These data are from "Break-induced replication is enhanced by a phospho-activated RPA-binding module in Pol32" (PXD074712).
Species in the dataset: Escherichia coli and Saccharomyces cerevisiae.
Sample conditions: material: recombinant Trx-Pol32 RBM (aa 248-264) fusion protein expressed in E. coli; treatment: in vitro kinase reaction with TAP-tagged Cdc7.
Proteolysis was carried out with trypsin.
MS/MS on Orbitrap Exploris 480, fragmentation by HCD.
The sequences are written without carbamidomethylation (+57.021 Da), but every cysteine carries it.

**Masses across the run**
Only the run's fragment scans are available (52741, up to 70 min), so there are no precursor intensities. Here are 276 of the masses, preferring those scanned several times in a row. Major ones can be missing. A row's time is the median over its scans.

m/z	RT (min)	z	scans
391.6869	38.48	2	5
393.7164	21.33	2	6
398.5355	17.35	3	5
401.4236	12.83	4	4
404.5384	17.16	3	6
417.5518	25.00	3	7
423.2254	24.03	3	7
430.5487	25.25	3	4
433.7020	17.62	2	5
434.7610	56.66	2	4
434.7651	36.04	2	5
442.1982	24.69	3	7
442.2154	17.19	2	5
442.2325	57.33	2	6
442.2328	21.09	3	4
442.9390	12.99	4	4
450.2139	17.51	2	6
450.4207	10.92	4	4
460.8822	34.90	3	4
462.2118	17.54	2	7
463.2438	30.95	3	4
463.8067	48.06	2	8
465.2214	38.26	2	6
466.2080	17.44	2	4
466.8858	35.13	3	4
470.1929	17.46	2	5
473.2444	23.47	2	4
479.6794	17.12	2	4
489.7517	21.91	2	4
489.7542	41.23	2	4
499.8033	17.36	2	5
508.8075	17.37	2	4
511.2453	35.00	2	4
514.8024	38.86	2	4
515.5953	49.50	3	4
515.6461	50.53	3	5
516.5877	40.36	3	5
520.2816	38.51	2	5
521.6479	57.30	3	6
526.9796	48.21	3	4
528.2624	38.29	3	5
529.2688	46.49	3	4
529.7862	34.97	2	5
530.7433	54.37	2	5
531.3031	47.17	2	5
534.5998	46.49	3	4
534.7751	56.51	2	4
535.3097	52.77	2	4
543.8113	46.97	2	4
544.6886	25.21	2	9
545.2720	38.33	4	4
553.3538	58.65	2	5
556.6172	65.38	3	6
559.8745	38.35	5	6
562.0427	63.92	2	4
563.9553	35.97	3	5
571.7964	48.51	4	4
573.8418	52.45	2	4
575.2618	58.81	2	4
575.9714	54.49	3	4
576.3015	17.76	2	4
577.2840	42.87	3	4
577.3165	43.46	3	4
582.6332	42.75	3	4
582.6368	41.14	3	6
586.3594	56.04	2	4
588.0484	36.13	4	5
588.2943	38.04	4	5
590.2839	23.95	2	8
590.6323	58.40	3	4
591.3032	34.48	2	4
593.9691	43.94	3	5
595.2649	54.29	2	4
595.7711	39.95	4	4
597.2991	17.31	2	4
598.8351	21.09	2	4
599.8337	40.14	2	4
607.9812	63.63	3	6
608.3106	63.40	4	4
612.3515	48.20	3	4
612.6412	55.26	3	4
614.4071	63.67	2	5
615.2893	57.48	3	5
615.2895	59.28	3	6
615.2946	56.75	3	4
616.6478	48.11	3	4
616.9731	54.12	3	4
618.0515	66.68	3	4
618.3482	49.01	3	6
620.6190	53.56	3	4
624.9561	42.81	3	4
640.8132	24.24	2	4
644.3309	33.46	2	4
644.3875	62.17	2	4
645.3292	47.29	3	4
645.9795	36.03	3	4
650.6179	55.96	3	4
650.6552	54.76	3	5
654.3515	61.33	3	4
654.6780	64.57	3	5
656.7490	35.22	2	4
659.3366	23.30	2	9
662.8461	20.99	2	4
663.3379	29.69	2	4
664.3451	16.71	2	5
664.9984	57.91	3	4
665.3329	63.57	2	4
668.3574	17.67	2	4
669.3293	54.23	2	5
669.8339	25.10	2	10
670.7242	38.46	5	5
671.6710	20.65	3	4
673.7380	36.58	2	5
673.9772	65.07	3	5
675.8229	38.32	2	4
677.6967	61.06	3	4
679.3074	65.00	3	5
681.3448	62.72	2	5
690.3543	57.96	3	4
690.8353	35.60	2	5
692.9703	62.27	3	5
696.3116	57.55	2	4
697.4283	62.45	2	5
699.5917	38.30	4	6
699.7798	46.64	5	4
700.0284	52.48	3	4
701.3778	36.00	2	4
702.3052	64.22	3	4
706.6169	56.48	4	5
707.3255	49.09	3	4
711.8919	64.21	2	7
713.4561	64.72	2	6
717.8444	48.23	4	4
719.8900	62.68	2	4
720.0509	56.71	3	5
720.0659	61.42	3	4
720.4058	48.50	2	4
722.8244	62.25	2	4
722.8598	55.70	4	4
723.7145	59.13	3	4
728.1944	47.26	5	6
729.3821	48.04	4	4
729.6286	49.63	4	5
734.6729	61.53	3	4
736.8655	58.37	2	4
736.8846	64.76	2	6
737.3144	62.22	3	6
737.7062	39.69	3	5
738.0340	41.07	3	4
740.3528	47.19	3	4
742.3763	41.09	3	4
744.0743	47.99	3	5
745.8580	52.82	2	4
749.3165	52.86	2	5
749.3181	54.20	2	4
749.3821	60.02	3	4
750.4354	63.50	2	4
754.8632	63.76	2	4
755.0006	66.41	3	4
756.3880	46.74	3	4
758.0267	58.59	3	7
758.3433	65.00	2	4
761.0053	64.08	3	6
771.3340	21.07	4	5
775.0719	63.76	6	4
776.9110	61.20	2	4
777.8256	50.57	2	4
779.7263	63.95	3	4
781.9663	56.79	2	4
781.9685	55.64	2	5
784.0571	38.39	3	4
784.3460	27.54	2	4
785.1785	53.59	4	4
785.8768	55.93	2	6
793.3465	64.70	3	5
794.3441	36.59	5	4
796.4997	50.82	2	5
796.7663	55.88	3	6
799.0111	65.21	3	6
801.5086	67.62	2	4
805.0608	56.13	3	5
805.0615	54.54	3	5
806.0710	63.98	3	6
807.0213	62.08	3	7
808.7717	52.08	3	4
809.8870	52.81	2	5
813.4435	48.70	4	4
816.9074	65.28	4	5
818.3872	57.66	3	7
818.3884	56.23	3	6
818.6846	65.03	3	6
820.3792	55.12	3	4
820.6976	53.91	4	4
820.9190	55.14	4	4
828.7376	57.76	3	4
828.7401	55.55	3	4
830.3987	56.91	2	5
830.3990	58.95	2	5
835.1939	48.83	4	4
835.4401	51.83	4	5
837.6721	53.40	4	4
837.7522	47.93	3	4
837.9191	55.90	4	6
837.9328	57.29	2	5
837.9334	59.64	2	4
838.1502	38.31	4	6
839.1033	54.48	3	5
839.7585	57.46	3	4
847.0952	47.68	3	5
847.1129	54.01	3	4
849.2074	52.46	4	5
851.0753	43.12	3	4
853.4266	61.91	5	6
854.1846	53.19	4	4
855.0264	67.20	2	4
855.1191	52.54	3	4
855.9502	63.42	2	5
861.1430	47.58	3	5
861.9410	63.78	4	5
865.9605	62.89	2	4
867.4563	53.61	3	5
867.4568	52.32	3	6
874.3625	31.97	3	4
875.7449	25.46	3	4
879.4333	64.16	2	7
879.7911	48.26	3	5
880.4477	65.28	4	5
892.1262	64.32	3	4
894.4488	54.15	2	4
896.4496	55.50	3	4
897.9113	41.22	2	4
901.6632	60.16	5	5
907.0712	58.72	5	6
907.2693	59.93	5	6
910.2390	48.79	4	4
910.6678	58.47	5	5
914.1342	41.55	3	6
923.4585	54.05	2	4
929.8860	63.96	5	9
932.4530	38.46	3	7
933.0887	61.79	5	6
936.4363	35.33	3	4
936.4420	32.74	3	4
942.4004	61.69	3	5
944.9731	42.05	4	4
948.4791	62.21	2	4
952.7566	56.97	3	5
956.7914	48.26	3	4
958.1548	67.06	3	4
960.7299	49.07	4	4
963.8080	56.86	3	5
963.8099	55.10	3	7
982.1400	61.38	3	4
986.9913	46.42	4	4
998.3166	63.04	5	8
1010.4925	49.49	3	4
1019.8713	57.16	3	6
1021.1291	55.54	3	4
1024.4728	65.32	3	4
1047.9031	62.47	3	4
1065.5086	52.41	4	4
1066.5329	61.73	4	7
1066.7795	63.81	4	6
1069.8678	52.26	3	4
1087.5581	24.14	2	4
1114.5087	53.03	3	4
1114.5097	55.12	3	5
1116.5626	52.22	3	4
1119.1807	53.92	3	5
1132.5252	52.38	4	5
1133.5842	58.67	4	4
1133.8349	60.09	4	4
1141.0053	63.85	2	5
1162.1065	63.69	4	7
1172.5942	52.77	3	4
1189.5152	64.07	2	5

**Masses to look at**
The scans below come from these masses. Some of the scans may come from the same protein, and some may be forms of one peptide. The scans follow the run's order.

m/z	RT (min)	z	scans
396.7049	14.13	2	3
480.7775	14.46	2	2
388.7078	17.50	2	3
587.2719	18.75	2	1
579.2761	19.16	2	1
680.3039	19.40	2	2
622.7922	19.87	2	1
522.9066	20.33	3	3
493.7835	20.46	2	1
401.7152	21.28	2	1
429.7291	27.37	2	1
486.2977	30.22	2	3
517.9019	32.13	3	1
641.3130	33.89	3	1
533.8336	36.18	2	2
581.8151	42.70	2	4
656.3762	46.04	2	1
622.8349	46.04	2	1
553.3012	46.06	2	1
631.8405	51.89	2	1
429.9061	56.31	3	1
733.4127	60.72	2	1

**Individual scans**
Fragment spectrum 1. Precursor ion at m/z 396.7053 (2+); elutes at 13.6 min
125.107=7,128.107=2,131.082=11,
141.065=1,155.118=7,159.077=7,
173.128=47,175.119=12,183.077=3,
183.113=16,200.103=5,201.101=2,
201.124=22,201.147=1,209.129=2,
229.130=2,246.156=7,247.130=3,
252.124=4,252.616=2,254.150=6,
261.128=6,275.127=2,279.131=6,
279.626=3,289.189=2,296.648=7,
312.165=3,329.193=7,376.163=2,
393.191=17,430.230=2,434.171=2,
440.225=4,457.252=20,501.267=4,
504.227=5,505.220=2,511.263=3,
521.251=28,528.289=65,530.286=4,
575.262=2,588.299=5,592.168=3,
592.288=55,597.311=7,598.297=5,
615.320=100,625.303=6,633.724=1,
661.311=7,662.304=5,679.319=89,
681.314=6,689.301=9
Call: LSAQM[Oxidation]AR
Assignment confidence: 99%
Also possible: none found
Source protein: cAMP-activated global transcriptional regulator CRP (crp, P0ACK0)
Marked peaks: 615.320 -> y6-CH4SO, 679.319 -> y6, 528.289 -> y5-CH4SO, 592.288 -> y5, 173.128 -> a2, 521.251 -> y4, 201.124 -> b2, 457.252 -> y4-CH4SO, 393.191 -> y3, 183.113 -> b2-H2O, 175.119 -> y1, 131.082 -> int SA-CO, 246.156 -> y2, 329.193 -> y3-CH4SO, 661.311 -> y6-H2O, 159.077 -> int SA, 296.648 -> y5²⁺, 254.150 -> b3-H2O, 261.128 -> y4²⁺, 200.103 -> int AQ, 504.227 -> y4-NH3, 575.262 -> y5-NH3, 229.130 -> y2-NH3, 376.163 -> y3-NH3, 434.171 -> int SAQM[Oxidation], 252.616 -> y4-NH3²⁺, 141.065 -> int SA-H2O

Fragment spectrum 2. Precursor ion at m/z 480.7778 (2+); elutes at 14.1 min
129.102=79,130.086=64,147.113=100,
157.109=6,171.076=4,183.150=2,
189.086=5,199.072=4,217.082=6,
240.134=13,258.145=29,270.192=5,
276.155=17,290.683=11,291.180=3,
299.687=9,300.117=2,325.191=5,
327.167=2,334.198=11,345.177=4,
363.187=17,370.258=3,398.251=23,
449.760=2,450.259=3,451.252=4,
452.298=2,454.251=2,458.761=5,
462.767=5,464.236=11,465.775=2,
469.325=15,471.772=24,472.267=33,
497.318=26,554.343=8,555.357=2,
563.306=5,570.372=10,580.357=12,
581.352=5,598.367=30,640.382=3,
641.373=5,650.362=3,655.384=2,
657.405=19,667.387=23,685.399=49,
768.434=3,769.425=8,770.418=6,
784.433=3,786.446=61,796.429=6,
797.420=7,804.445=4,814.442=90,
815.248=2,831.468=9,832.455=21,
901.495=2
Call: RLQVTSEK
Assignment confidence: 99%
Also possible: none found
Source protein: cAMP-activated global transcriptional regulator CRP (crp, P0ACK0)
Marked peaks: 147.113 -> y1, 814.442 -> b7, 129.102 -> y1-H2O, 130.086 -> y1-NH3, 786.446 -> a7, 685.399 -> b6, 472.267 -> p-NH3²⁺, 598.367 -> b5, 258.145 -> y2-H2O, 497.318 -> b4, 471.772 -> p-H2O²⁺, 667.387 -> b6-H2O, 398.251 -> b3, 657.405 -> a6, 363.187 -> y3, 276.155 -> y2, 469.325 -> a4, 580.357 -> b5-H2O, 464.236 -> y4, 334.198 -> b6-H2O²⁺, 290.683 -> b5-H2O²⁺, 570.372 -> a5, 299.687 -> b5²⁺, 797.420 -> b7-NH3, 217.082 -> int SE, 796.429 -> b7-H2O, 563.306 -> y5, 189.086 -> int TS, 270.192 -> b2, 345.177 -> y3-H2O, 199.072 -> int SE-H2O, 171.076 -> int TS-H2O, 804.445 -> y7, 370.258 -> a3

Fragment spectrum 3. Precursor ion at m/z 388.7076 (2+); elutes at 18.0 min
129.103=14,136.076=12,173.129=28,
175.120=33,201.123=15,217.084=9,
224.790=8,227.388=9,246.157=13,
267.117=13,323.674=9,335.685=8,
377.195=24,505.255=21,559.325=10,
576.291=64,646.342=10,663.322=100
Compared with scan 1, the neutral mass is about 16.00 Da lighter. Shared peaks include scan 1's b2, y1 and y2. Moved by the same mass: scan 1's y3 to 377.195, y4 to 505.255, y5 to 576.291, y6 to 663.322.
Call: LSAQMAR
Assignment confidence: 99%
Also possible: none found
Source protein: cAMP-activated global transcriptional regulator CRP (crp, P0ACK0)
Marked peaks: 663.322 -> y6, 576.291 -> y5, 175.120 -> y1, 173.129 -> a2, 377.195 -> y3, 505.255 -> y4, 201.123 -> b2, 246.157 -> y2

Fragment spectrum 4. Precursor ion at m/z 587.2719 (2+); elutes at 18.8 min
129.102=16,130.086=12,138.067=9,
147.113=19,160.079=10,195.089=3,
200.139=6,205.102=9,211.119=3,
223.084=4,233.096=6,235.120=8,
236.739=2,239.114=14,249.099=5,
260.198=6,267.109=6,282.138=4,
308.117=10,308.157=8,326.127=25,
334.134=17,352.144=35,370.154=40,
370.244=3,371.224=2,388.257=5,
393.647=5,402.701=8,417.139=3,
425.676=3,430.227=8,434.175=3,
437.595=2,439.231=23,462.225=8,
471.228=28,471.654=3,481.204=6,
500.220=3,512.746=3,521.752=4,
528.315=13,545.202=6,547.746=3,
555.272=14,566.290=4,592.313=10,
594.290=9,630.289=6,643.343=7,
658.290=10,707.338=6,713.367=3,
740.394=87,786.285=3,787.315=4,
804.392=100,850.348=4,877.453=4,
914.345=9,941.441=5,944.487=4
Call: MTHPDGM[Oxidation]QIK
Assignment confidence: 99%
Also possible: none found
Source protein: cAMP-activated global transcriptional regulator CRP (crp, P0ACK0)
Marked peaks: 804.392 -> y7, 740.394 -> y7-CH4SO, 370.154 -> b3, 352.144 -> b3-H2O, 471.228 -> y8²⁺, 439.231 -> y8-CH4SO²⁺, 147.113 -> y1, 129.102 -> y1-H2O, 555.272 -> p-CH4SO²⁺, 239.114 -> int TH, 528.315 -> y5-CH4SO, 130.086 -> y1-NH3, 658.290 -> int PDGM[Oxidation]QI, 592.313 -> y5, 205.102 -> a2, 914.345 -> b8, 462.225 -> y8-H2O²⁺, 402.701 -> y7²⁺, 235.120 -> int HP, 643.343 -> y6-CH4SO, 707.338 -> y6, 545.202 -> int PDGM[Oxidation]Q, 260.198 -> y2, 233.096 -> b2, 388.257 -> y3, 393.647 -> b7²⁺, 941.441 -> y8, 877.453 -> y8-CH4SO, 521.752 -> y9²⁺, 850.348 -> b8-CH4SO, 786.285 -> b7, 211.119 -> int TH-CO, 370.244 -> y3-H2O, 512.746 -> y9-H2O²⁺, 371.224 -> y3-NH3

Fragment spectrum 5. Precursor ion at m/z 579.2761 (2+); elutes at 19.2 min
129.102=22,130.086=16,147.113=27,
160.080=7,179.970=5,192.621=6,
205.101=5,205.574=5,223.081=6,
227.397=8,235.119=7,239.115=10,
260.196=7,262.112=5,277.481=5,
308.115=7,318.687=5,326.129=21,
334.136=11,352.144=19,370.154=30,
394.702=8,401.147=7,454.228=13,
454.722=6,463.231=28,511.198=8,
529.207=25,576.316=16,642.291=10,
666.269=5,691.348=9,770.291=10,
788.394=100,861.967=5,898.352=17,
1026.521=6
Against scan 4, the neutral mass is about 15.99 Da lighter. Shared peaks include scan 4's b3, y1 and y2. Moved by the same mass: scan 4's b7 to 770.291, b8 to 898.352, y5 to 576.316, y6 to 691.348, y7 to 788.394.
Call: MTHPDGMQIK
Assignment confidence: 99%
Also possible: none found
Source protein: cAMP-activated global transcriptional regulator CRP (crp, P0ACK0)
Marked peaks: 788.394 -> y7, 370.154 -> b3, 463.231 -> y8²⁺, 147.113 -> y1, 529.207 -> int PDGMQ, 129.102 -> y1-H2O, 352.144 -> b3-H2O, 898.352 -> b8, 130.086 -> y1-NH3, 576.316 -> y5, 454.228 -> y8-H2O²⁺, 770.291 -> b7, 642.291 -> int PDGMQI, 239.115 -> int TH, 691.348 -> y6, 394.702 -> y7²⁺, 401.147 -> int PDGM, 235.119 -> int HP, 260.196 -> y2, 454.722 -> y8-NH3²⁺, 205.101 -> a2

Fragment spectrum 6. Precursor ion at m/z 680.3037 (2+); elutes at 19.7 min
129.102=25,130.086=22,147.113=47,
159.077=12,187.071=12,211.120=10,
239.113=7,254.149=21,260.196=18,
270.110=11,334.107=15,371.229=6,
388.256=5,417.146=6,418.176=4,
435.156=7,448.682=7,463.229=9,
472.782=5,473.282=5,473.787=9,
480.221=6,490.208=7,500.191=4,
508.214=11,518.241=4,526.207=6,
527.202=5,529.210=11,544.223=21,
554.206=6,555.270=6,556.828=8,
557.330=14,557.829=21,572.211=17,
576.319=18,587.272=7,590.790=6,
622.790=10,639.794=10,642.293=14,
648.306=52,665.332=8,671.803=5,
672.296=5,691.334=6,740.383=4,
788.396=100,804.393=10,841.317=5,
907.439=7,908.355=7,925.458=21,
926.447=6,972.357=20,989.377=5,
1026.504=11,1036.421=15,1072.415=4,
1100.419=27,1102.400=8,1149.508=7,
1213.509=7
Compared with scan 4, the neutral mass is about 186.06 Da heavier. Recurring here: that scan's y1, y2 and y3. Shifted by that mass: scan 4's b7 to 972.357 (b9 here), b8 to 1100.419 (b10 here).
Call: DAM[Oxidation]THPDGMQIK
Assignment confidence: 99%
Also possible: none found
Source protein: cAMP-activated global transcriptional regulator CRP (crp, P0ACK0)
Marked peaks: 788.396 -> y7, 648.306 -> p-CH4SO²⁺, 147.113 -> y1, 1100.419 -> b10, 129.102 -> y1-H2O, 130.086 -> y1-NH3, 925.458 -> y8, 544.223 -> a5, 972.357 -> b9, 260.196 -> y2, 576.319 -> y5, 572.211 -> b5, 334.107 -> b3, 1036.421 -> b10-CH4SO, 642.293 -> int PDGMQI, 187.071 -> b2, 159.077 -> a2, 1026.504 -> y9, 529.210 -> int PDGMQ, 270.110 -> b3-CH4SO, 508.214 -> b5-CH4SO, 622.790 -> y11²⁺, 211.120 -> int TH-CO, 463.229 -> y8²⁺, 587.272 -> y10²⁺, 1213.509 -> b11, 907.439 -> y8-H2O, 435.156 -> b4, 908.355 -> b9-CH4SO, 239.113 -> int TH, 554.206 -> b5-H2O, 371.229 -> y3-NH3, 590.790 -> y11-CH4SO²⁺, 691.334 -> y6, 555.270 -> y10-CH4SO²⁺, 417.146 -> b4-H2O, 388.256 -> y3, 671.803 -> p-NH3²⁺, 841.317 -> b8, 1072.415 -> a10

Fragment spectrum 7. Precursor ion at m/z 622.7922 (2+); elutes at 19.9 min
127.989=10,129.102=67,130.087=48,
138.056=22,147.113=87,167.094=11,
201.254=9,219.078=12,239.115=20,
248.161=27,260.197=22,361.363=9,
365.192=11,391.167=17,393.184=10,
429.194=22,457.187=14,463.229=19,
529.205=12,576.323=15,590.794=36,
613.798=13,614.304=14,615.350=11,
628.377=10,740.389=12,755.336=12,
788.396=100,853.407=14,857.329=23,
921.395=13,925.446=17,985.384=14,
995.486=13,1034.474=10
Compared with scan 4, this peptide measures about 71.04 Da heavier. Recurring here: scan 4's y1 and y2. Shifted by that mass: scan 4's b7 to 857.329 (b8 here), b8 to 985.384 (b9 here).
Call: AM[Oxidation]THPDGMQIK
Assignment confidence: 99%
Also possible: none found
Source protein: cAMP-activated global transcriptional regulator CRP (crp, P0ACK0)
Marked peaks: 788.396 -> y7, 147.113 -> y1, 129.102 -> y1-H2O, 130.087 -> y1-NH3, 590.794 -> p-CH4SO²⁺, 857.329 -> b8, 429.194 -> a4, 260.197 -> y2, 239.115 -> int TH, 463.229 -> y8²⁺, 925.446 -> y8, 576.323 -> y5, 985.384 -> b9, 457.187 -> b4, 219.078 -> b2, 529.205 -> int PDGMQ, 1034.474 -> b10-CH4SO

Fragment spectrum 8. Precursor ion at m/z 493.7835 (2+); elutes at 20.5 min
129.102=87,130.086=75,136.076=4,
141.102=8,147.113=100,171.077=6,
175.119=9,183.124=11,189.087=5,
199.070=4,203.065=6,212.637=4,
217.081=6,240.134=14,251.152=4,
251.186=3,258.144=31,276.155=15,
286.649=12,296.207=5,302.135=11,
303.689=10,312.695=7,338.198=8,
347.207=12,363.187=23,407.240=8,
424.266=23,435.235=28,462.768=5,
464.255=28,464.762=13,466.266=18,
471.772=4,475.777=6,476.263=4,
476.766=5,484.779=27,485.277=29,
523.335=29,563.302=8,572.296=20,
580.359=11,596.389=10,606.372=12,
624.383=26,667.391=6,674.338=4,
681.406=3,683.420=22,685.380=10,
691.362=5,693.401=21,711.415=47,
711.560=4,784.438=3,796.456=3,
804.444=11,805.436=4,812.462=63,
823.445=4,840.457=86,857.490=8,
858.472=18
Compared with scan 2, the neutral mass is about 26.01 Da heavier. The peaks in common include scan 2's y1, y2, y3, y5 and y7. Shifted by that mass, divided by the ion's charge: that scan's b2 to 296.207, b3 to 424.266, b4 to 523.335, b5 to 624.383, b5²⁺ to 312.695.
Call: [Delta:H(2)C(2)]-RLQVTSEK
Assignment confidence: 90%
Also possible: none found
Source protein: cAMP-activated global transcriptional regulator CRP (crp, P0ACK0)
Marked peaks: 147.113 -> y1, 129.102 -> y1-H2O, 840.457 -> b7, 130.086 -> y1-NH3, 812.462 -> a7, 711.415 -> b6, 258.144 -> y2-H2O, 523.335 -> b4, 485.277 -> p-H2O²⁺+i, 484.779 -> p-H2O²⁺, 624.383 -> b5, 424.266 -> b3, 363.187 -> y3, 683.420 -> a6, 693.401 -> b6-H2O, 276.155 -> y2, 606.372 -> b5-H2O, 347.207 -> b6-H2O²⁺, 183.124 -> b1, 804.444 -> y7, 596.389 -> a5, 303.689 -> b5-H2O²⁺, 407.240 -> b3-NH3, 563.302 -> y5, 312.695 -> b5²⁺, 217.081 -> int SE, 171.077 -> int TS-H2O, 691.362 -> y6, 296.207 -> b2, 189.087 -> int TS, 199.070 -> int SE-H2O, 674.338 -> y6-NH3

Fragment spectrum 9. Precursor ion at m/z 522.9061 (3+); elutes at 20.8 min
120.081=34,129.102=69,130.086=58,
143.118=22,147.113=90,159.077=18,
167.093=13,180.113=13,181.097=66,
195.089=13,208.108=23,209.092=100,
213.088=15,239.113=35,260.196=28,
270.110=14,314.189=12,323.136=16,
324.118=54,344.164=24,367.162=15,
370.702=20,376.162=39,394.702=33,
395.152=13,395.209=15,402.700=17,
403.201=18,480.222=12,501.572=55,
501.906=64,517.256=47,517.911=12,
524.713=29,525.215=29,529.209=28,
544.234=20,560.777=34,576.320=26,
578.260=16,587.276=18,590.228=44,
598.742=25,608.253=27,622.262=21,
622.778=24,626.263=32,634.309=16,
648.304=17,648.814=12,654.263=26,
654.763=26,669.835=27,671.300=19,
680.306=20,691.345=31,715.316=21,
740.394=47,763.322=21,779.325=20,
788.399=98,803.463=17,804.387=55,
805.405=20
Call: QPD[Dehydrated]AM[Oxidation]THPDGMQIK
Assignment confidence: 45%
Also possible: QPDAM[Oxidation]T[Dehydrated]HPDGMQIK, 35%; something else, 20%
The doubt is over which residue is modified.
Source protein: cAMP-activated global transcriptional regulator CRP (crp, P0ACK0), if the peptide is right
Marked peaks for the leading candidate: 209.092 -> b2-NH3, 788.399 -> y7, 147.113 -> y1, 129.102 -> y1-H2O, 501.906 -> p-CH4SO³⁺+i, 130.086 -> y1-NH3, 501.572 -> p-CH4SO³⁺, 590.228 -> b11²⁺, 376.162 -> b4-H2O, 394.702 -> y7²⁺, 691.345 -> y6, 525.215 -> b10²⁺+i, 524.713 -> b10²⁺, 260.196 -> y2, 529.209 -> int PDGMQ, 654.763 -> b12²⁺+i, 654.263 -> b12²⁺, 576.320 -> y5, 208.108 -> b2-H2O, 715.316 -> b7-CH4SO, 779.325 -> b7, 671.300 -> y12²⁺, 587.276 -> y10²⁺, 578.260 -> y10-H2O²⁺, 323.136 -> b3, 270.110 -> int PDG, 480.222 -> y13³⁺

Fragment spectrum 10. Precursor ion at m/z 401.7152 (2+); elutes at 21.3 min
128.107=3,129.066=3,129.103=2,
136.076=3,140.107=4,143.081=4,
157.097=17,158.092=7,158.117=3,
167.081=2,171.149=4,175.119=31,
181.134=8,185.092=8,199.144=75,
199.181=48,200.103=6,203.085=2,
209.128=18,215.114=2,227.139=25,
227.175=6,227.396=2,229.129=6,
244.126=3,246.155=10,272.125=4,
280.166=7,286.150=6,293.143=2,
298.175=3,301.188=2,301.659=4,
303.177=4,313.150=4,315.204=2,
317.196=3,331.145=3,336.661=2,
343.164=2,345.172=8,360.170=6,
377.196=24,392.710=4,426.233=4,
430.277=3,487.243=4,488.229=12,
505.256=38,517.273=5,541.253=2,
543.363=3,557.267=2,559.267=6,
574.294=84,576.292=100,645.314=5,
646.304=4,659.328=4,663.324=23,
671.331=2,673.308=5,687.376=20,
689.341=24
Relative to scan 3, the neutral mass is about 26.02 Da heavier. Recurring here: scan 3's y1, y2, y3, y4, y5 and y6. Shifted by that mass: that scan's b2 to 227.139.
Call: [Delta:H(2)C(2)]-LSAQMAR
Assignment confidence: 85%
Also possible: something else, 15%
Source protein: cAMP-activated global transcriptional regulator CRP (crp, P0ACK0)
Marked peaks: 576.292 -> y5, 199.144 -> a2, 505.256 -> y4, 175.119 -> y1, 227.139 -> b2, 377.196 -> y3, 663.324 -> y6, 209.128 -> b2-H2O, 488.229 -> y4-NH3, 246.155 -> y2, 158.092 -> y1-NH3, 280.166 -> b3-H2O, 559.267 -> y5-NH3, 200.103 -> int AQ, 360.170 -> y3-NH3, 229.129 -> y2-NH3, 645.314 -> y6-H2O, 392.710 -> p-H2O²⁺, 487.243 -> y4-H2O, 140.107 -> b1, 426.233 -> b4, 331.145 -> int AQM, 298.175 -> b3, 203.085 -> int MA

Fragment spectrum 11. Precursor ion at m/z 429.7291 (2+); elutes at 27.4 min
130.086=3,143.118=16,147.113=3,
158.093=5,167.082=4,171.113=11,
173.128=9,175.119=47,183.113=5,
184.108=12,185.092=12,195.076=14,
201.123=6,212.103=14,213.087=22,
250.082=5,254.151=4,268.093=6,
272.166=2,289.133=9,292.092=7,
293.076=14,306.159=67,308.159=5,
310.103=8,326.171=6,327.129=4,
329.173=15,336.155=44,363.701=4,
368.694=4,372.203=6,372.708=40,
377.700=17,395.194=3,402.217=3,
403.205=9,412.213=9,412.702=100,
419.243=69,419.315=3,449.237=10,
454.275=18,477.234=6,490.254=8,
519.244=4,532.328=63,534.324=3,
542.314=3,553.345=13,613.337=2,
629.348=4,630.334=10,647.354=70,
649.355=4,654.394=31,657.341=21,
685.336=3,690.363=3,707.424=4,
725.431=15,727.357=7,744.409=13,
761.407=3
Call: NPDILMR
Assignment confidence: 99%
Also possible: none found
Source protein: cAMP-activated global transcriptional regulator CRP (crp, P0ACK0)
Marked peaks: 647.354 -> y5, 419.243 -> y3, 306.159 -> y2, 532.328 -> y4, 175.119 -> y1, 372.708 -> y6²⁺, 213.087 -> int PD, 195.076 -> b2-NH3, 212.103 -> b2, 744.409 -> y6, 184.108 -> a2, 185.092 -> int PD-CO, 630.334 -> y5-NH3, 289.133 -> y2-NH3, 310.103 -> b3-NH3, 326.171 -> int PDI, 158.093 -> y1-NH3, 327.129 -> b3, 629.348 -> y5-H2O, 363.701 -> y6-H2O²⁺, 402.217 -> y3-NH3

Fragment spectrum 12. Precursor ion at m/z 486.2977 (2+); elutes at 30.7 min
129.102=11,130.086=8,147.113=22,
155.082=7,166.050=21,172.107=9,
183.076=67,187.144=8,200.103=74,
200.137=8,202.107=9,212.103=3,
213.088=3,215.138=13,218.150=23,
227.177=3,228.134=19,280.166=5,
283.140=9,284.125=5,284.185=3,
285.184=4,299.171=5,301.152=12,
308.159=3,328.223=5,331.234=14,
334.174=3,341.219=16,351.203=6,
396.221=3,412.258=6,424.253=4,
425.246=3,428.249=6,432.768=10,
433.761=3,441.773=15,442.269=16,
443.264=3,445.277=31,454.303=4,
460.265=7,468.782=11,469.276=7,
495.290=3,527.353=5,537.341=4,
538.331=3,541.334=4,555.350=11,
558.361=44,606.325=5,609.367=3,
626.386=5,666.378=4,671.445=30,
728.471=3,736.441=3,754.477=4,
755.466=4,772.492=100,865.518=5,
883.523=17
Call: AQTLLNLAK
Assignment confidence: 99%
Also possible: none found
Source protein: cAMP-activated global transcriptional regulator CRP (crp, P0ACK0)
Marked peaks: 772.492 -> y7, 200.103 -> b2, 183.076 -> b2-NH3, 558.361 -> y5, 445.277 -> y4, 671.445 -> y6, 218.150 -> y2, 147.113 -> y1, 228.134 -> int LN, 883.523 -> y8-NH3, 341.219 -> int LLN, 442.269 -> y8-NH3²⁺, 441.773 -> y8-H2O²⁺, 331.234 -> y3, 215.138 -> int TL, 301.152 -> b3, 129.102 -> y1-H2O, 172.107 -> a2, 283.140 -> b3-H2O, 130.086 -> y1-NH3, 187.144 -> int TL-CO, 200.137 -> y2-H2O, 428.249 -> y4-NH3, 412.258 -> int LNLA, 299.171 -> int NLA, 328.223 -> int TLL, 284.125 -> b3-NH3, 754.477 -> y7-H2O, 541.334 -> y5-NH3, 454.303 -> int LLNL, 755.466 -> y7-NH3, 396.221 -> b4-H2O, 736.441 -> b7-H2O, 227.177 -> int LL

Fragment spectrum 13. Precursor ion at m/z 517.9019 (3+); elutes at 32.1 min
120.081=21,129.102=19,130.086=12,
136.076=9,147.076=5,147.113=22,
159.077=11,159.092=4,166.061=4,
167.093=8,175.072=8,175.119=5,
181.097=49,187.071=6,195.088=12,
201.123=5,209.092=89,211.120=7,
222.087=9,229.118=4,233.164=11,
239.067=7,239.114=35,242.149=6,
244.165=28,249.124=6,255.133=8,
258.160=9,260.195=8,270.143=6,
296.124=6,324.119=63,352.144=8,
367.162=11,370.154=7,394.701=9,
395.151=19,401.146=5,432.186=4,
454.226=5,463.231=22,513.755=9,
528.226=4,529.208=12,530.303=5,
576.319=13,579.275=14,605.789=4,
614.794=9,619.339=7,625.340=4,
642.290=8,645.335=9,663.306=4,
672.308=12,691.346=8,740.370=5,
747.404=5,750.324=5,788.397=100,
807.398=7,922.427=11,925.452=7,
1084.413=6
Compared with scan 5, the neutral mass is about 394.15 Da heavier. Recurring here: that scan's y1, y2, y5, y6, y7, y7²⁺ and y8²⁺.
Call: [Gln->pyro-Glu]-QPDAMTHPDGMQIK
Assignment confidence: 99%
Also possible: none found
Source protein: cAMP-activated global transcriptional regulator CRP (crp, P0ACK0)
Marked peaks: 788.397 -> y7, 209.092 -> b2, 324.119 -> b3, 181.097 -> a2, 239.114 -> int TH, 463.231 -> y8²⁺, 147.113 -> y1, 129.102 -> y1-H2O, 395.151 -> b4, 579.275 -> y10²⁺, 576.319 -> y5, 130.086 -> y1-NH3, 672.308 -> y12²⁺, 529.208 -> int PDGMQ, 367.162 -> a4, 159.077 -> int DA-CO, 394.701 -> y7²⁺, 614.794 -> y11²⁺, 513.755 -> y9²⁺, 260.195 -> y2, 352.144 -> int MTH-H2O, 642.290 -> int PDGMQI, 691.346 -> y6, 370.154 -> int MTH, 211.120 -> int TH-CO, 925.452 -> y8, 242.149 -> int QI, 187.071 -> int DA, 296.124 -> a3, 401.146 -> int PDGM, 454.226 -> y8-H2O²⁺, 663.306 -> y12-H2O²⁺, 605.789 -> y11-H2O²⁺

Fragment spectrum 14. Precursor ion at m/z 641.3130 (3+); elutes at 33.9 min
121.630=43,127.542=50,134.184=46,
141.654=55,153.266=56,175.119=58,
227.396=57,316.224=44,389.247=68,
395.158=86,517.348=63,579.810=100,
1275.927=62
Call: [Gln->pyro-Glu]-QPDAMTHPDGMQIKITR
Assignment confidence: 90%
Also possible: none found
Source protein: cAMP-activated global transcriptional regulator CRP (crp, P0ACK0)
Marked peaks: 395.158 -> b4, 389.247 -> y3, 517.348 -> y4, 175.119 -> y1

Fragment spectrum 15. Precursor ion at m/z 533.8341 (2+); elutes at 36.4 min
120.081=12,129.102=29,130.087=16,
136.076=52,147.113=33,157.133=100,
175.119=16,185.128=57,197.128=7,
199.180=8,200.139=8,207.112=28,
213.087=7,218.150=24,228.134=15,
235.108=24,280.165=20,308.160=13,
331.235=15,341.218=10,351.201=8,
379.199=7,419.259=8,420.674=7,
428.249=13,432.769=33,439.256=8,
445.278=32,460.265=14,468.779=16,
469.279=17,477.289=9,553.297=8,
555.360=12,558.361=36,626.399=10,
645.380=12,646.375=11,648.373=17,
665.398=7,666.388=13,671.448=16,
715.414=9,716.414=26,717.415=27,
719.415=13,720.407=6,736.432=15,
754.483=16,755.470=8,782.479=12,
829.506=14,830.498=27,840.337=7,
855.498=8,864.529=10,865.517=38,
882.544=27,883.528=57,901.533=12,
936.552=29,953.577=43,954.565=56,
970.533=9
Compared with scan 12, this peptide measures about 95.07 Da heavier. Recurring here: that scan's y1, y2, y3, y4, y5 and y6.
Call: IAQT[Dehydrated]LLNLAK
Assignment confidence: 90%
Also possible: none found
Source protein: cAMP-activated global transcriptional regulator CRP (crp, P0ACK0)
Marked peaks: 157.133 -> a2, 185.128 -> b2, 953.577 -> y9, 865.517 -> y8-NH3, 558.361 -> y5, 432.769 -> y8-H2O²⁺, 147.113 -> y1, 445.278 -> y4, 129.102 -> y1-H2O, 936.552 -> y9-NH3, 882.544 -> y8, 218.150 -> y2, 469.279 -> y9-NH3²⁺+i, 468.779 -> y9-NH3²⁺, 130.087 -> y1-NH3, 754.483 -> y7, 671.448 -> y6, 228.134 -> int LN, 331.235 -> y3, 736.432 -> b7, 428.249 -> y4-NH3, 719.415 -> b7-NH3, 341.218 -> int LLN, 864.529 -> y8-H2O, 477.289 -> y9²⁺, 200.139 -> y2-H2O, 197.128 -> int T[Dehydrated]L, 379.199 -> b4-NH3

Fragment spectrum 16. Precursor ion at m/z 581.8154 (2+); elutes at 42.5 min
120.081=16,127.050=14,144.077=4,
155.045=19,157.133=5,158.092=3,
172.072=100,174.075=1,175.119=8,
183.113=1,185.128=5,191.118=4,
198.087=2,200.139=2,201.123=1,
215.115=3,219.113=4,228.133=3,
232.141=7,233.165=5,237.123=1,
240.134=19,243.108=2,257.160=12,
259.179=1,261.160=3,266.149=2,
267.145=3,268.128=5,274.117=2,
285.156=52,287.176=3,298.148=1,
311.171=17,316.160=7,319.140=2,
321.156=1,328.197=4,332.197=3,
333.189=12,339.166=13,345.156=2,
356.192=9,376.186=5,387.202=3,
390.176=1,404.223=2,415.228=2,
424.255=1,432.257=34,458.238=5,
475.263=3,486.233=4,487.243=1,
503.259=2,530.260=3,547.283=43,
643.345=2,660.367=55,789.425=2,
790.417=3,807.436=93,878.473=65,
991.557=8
Call: GNLAFLDVTGR
Assignment confidence: 99%
Also possible: none found
Source protein: cAMP-activated global transcriptional regulator CRP (crp, P0ACK0)
Marked peaks: 172.072 -> b2, 807.436 -> y7, 878.473 -> y8, 660.367 -> y6, 285.156 -> b3, 547.283 -> y5, 432.257 -> y4, 155.045 -> b2-NH3, 120.081 -> imm. F, 339.166 -> b4-NH3, 333.189 -> y3, 257.160 -> a3, 356.192 -> b4, 175.119 -> y1, 991.557 -> y9, 316.160 -> y3-NH3, 232.141 -> y2, 376.186 -> int FLD, 157.133 -> int LA-CO, 268.128 -> b3-NH3, 233.165 -> int FL-CO, 185.128 -> int LA, 328.197 -> a4, 219.113 -> int AF, 144.077 -> a2, 486.233 -> b5-NH3, 191.118 -> int AF-CO, 158.092 -> y1-NH3, 267.145 -> b3-H2O, 332.197 -> int LAF, 215.115 -> y2-NH3, 475.263 -> a5, 530.260 -> y5-NH3, 261.160 -> int FL, 228.133 -> int NL, 503.259 -> b5, 200.139 -> int NL-CO, 415.228 -> y4-NH3, 404.223 -> y7²⁺, 789.425 -> y7-H2O, 643.345 -> y6-NH3, 183.113 -> int VT-H2O, 201.123 -> int VT

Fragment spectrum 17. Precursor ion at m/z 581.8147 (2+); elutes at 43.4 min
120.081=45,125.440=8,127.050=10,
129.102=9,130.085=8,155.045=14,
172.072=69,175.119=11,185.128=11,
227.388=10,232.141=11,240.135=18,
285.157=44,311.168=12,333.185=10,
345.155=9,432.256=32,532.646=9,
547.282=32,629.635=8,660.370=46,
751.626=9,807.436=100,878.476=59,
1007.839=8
The same precursor as scan 16. Shared peaks include that scan's y1, y2, y3, y4, y5, y6, y7 and y8.
Call: GNLAFLDVTGR
Assignment confidence: 99%
Also possible: none found
Source protein: cAMP-activated global transcriptional regulator CRP (crp, P0ACK0)
Marked peaks: 807.436 -> y7, 172.072 -> b2, 878.476 -> y8, 660.370 -> y6, 120.081 -> imm. F, 285.157 -> b3, 432.256 -> y4, 547.282 -> y5, 155.045 -> b2-NH3, 185.128 -> int LA, 232.141 -> y2, 175.119 -> y1, 333.185 -> y3

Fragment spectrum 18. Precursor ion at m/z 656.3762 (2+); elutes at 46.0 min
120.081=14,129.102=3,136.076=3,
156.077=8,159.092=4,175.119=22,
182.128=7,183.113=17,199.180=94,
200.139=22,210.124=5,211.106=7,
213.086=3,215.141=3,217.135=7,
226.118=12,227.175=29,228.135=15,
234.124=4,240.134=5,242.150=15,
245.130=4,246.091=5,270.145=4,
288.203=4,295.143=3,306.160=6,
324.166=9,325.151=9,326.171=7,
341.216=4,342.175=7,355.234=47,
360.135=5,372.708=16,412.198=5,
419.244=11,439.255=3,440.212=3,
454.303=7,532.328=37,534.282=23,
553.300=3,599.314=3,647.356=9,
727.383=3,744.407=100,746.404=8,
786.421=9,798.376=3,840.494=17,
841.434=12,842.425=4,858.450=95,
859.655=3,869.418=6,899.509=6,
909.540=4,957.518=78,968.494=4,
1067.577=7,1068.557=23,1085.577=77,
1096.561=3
Against scan 11, the neutral mass is about 453.29 Da heavier. The peaks in common include that scan's y1, y2, y3, y4, y5, y6 and y6²⁺.
Call: LIQVNPDILMR
Assignment confidence: 99%
Also possible: none found
Source protein: cAMP-activated global transcriptional regulator CRP (crp, P0ACK0)
Marked peaks: 744.407 -> y6, 858.450 -> y7, 199.180 -> a2, 957.518 -> y8, 1085.577 -> y9, 355.234 -> b3, 532.328 -> y4, 227.175 -> b2, 1068.557 -> y9-NH3, 534.282 -> y9-H2O²⁺, 200.139 -> int QV-CO, 175.119 -> y1, 372.708 -> y6²⁺, 242.150 -> int IQ, 228.135 -> int QV, 419.244 -> y3, 647.356 -> y5, 326.171 -> int PDI, 217.135 -> int LM-CO, 342.175 -> int QVN, 454.303 -> b4, 306.160 -> y2, 341.216 -> int IQV, 245.130 -> int LM, 727.383 -> y6-NH3, 439.255 -> int PDIL, 213.086 -> int PD, 440.212 -> int NPDI

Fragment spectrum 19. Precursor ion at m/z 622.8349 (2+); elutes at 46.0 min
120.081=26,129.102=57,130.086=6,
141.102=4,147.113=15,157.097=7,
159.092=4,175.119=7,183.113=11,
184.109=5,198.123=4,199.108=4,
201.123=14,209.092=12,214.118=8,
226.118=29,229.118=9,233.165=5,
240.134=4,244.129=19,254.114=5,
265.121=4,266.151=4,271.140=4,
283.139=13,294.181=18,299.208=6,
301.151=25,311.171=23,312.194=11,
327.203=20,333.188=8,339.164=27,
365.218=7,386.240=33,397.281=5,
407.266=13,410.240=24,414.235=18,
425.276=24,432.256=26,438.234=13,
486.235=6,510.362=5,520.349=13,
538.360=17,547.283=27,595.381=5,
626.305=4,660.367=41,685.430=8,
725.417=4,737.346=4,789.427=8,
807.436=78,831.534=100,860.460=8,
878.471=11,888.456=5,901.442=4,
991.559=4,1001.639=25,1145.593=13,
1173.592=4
Against scan 16, this peptide measures about 82.04 Da heavier. Shared peaks include that scan's y1, y3, y4, y5, y6, y7, y8 and y9. Shifted by that mass: scan 16's b2 to 254.114 (b3 here), b4 to 438.234 (b5 here).
Call: VGN[Ammonia-loss]LAFLDVTGR
Assignment confidence: 75%
Also possible: something else, 25%
Source protein: cAMP-activated global transcriptional regulator CRP (crp, P0ACK0), if the peptide is right
Marked peaks: 807.436 -> y7, 129.102 -> a2, 660.367 -> y6, 226.118 -> a3, 547.283 -> y5, 339.164 -> int GN[Ammonia-loss]LA, 120.081 -> imm. F, 432.256 -> y4, 410.240 -> a5, 438.234 -> b5, 1145.593 -> y11, 878.471 -> y8, 333.188 -> y3, 860.460 -> y8-H2O, 789.427 -> y7-H2O, 157.097 -> b2, 175.119 -> y1, 254.114 -> b3, 991.559 -> y9

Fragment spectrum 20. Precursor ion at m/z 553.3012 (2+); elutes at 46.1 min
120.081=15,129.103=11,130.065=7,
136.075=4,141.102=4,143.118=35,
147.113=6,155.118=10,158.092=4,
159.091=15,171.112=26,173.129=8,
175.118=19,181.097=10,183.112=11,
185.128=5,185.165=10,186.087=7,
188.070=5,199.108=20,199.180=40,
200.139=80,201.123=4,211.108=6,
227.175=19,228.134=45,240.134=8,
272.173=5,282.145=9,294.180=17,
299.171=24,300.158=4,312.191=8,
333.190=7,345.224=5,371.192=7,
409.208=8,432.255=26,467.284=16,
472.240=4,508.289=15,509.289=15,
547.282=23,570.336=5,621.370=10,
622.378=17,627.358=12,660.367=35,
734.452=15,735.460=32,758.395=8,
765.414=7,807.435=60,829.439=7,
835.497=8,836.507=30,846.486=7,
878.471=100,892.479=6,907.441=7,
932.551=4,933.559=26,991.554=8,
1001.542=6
Against scan 17, the neutral mass is about 57.03 Da lighter. Recurring here: that scan's y1, y3, y4, y5, y6, y7 and y8. Shifted by that mass: scan 17's b3 to 228.134 (b2 here).
Call: NLAFLDVTGR
Assignment confidence: 99%
Also possible: none found
Source protein: cAMP-activated global transcriptional regulator CRP (crp, P0ACK0)
Marked peaks: 878.471 -> y8, 200.139 -> a2, 807.435 -> y7, 228.134 -> b2, 660.367 -> y6, 432.255 -> y4, 299.171 -> b3, 547.282 -> y5, 175.118 -> y1, 120.081 -> imm. F, 183.112 -> int VT-H2O, 282.145 -> b3-NH3, 173.129 -> int VT-CO, 991.554 -> y9, 333.190 -> y3, 211.108 -> b2-NH3, 185.128 -> int LA, 158.092 -> y1-NH3, 201.123 -> int VT

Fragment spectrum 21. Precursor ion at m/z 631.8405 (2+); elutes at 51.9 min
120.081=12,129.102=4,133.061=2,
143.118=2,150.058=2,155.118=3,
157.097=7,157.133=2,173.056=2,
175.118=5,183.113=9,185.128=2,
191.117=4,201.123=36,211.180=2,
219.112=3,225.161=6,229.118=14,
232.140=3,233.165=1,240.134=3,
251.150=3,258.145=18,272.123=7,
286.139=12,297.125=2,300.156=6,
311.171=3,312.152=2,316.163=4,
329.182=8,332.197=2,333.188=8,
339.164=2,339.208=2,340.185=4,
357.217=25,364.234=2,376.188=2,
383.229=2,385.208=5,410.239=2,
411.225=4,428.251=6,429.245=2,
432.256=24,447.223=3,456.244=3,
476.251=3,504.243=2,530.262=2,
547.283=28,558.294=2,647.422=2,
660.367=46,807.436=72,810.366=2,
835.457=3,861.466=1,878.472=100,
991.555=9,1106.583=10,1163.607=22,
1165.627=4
Relative to scan 16, the neutral mass is about 100.05 Da heavier. Shared peaks include scan 16's y2, y3, y4, y5, y6, y7, y8 and y9. Shifted by that mass: that scan's b2 to 272.123 (b3 here), b3 to 385.208 (b4 here), b4 to 456.244 (b5 here).
Call: VGN[Deamidated]LAFLDVTGR
Assignment confidence: 99%
Also possible: none found
Source protein: cAMP-activated global transcriptional regulator CRP (crp, P0ACK0)
Marked peaks: 878.472 -> y8, 807.436 -> y7, 660.367 -> y6, 201.123 -> int VT, 547.283 -> y5, 432.256 -> y4, 1163.607 -> y11, 258.145 -> int VTG, 229.118 -> int N[Deamidated]L, 120.081 -> imm. F, 286.139 -> int GN[Deamidated]L, 1106.583 -> y10, 183.113 -> int VT-H2O, 991.555 -> y9, 333.188 -> y3, 157.097 -> b2, 272.123 -> b3, 300.156 -> int N[Deamidated]LA, 428.251 -> a5, 175.118 -> y1, 385.208 -> b4, 191.117 -> int AF-CO, 129.102 -> a2, 316.163 -> y3-NH3, 232.140 -> y2, 219.112 -> int AF, 447.223 -> int N[Deamidated]LAF, 240.134 -> int VTG-H2O, 456.244 -> b5, 185.128 -> int LA, 530.262 -> y5-NH3, 173.056 -> int GN[Deamidated], 332.197 -> int LAF, 376.188 -> int FLD, 157.133 -> int LA-CO

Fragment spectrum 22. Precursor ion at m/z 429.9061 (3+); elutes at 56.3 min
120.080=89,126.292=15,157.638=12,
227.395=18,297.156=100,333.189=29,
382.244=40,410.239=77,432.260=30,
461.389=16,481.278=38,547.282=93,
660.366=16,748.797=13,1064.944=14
Relative to scan 21, the neutral mass is about 25.03 Da heavier. Recurring here: scan 21's y3, y4, y5 and y6. Moved by the same mass: that scan's b3 to 297.156, b4 to 410.239, b5 to 481.278.
Call: [Delta:H(2)C(2)]-VGNLAFLDVTGR
Assignment confidence: 90%
Also possible: none found
Source protein: cAMP-activated global transcriptional regulator CRP (crp, P0ACK0)
Marked peaks: 297.156 -> b3, 547.282 -> y5, 120.080 -> imm. F, 410.239 -> b4, 382.244 -> a4, 481.278 -> b5, 432.260 -> y4, 333.189 -> y3, 660.366 -> y6

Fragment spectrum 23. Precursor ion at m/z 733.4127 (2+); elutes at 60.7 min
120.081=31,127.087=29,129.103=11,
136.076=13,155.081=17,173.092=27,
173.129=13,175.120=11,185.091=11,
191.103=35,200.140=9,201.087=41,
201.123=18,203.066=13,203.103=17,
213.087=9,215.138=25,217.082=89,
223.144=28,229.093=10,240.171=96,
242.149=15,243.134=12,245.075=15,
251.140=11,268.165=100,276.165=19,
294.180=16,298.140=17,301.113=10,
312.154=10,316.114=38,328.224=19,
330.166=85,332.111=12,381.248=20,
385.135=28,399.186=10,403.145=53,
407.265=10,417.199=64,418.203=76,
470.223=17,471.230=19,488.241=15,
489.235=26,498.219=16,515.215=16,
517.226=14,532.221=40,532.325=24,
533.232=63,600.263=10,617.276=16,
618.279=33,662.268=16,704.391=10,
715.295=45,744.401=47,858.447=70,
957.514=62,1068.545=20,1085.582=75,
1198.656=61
Against scan 18, this peptide measures about 154.07 Da heavier. Recurring here: that scan's y1, y4, y6, y7, y8 and y9. Shifted by that mass: scan 18's b2 to 381.248 (b3 here).
Call: [Delta:H(2)C(2)]-QLIQVNPDILMR
Assignment confidence: 90%
Also possible: none found
Source protein: cAMP-activated global transcriptional regulator CRP (crp, P0ACK0)
Marked peaks: 268.165 -> b2, 240.171 -> a2, 1085.582 -> y9, 858.447 -> y7, 957.514 -> y8, 1198.656 -> y10, 744.401 -> y6, 127.087 -> a1, 532.325 -> y4, 381.248 -> b3, 1068.545 -> y9-NH3, 155.081 -> b1, 251.140 -> b2-NH3, 175.120 -> y1

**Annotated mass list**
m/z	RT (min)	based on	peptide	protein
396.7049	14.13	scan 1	LSAQM[Oxidation]AR	crp
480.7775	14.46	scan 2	RLQVTSEK	crp
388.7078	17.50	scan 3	LSAQMAR	crp
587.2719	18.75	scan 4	MTHPDGM[Oxidation]QIK	crp
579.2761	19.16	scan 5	MTHPDGMQIK	crp
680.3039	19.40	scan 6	DAM[Oxidation]THPDGMQIK	crp
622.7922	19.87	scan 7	AM[Oxidation]THPDGMQIK	crp
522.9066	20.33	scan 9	QPD[Dehydrated]AM[Oxidation]THPDGMQIK (only a guess)	crp, if the peptide is right
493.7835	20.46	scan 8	[Delta:H(2)C(2)]-RLQVTSEK	crp
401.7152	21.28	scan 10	[Delta:H(2)C(2)]-LSAQMAR	crp
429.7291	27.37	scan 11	NPDILMR	crp
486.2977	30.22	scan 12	AQTLLNLAK	crp
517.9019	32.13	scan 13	[Gln->pyro-Glu]-QPDAMTHPDGMQIK	crp
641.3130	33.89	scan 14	[Gln->pyro-Glu]-QPDAMTHPDGMQIKITR	crp
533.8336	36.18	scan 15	IAQT[Dehydrated]LLNLAK	crp
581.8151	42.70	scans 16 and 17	GNLAFLDVTGR	crp
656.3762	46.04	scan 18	LIQVNPDILMR	crp
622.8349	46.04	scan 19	VGN[Ammonia-loss]LAFLDVTGR (uncertain)	crp, if the peptide is right
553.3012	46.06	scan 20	NLAFLDVTGR	crp
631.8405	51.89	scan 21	VGN[Deamidated]LAFLDVTGR	crp
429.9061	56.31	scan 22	[Delta:H(2)C(2)]-VGNLAFLDVTGR	crp
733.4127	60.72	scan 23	[Delta:H(2)C(2)]-QLIQVNPDILMR	crp

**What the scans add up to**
- Scans 1, 2, 3, 4, 5, 6, 7, 8, 10, 11, 12, 13, 14, 15, 16, 17, 18, 20, 21, 22 and 23: 15 peptides of cAMP-activated global transcriptional regulator CRP (crp, P0ACK0). These scans cover residues 105-170 of its 210 residues. Scans 9 and 19 may belong here too.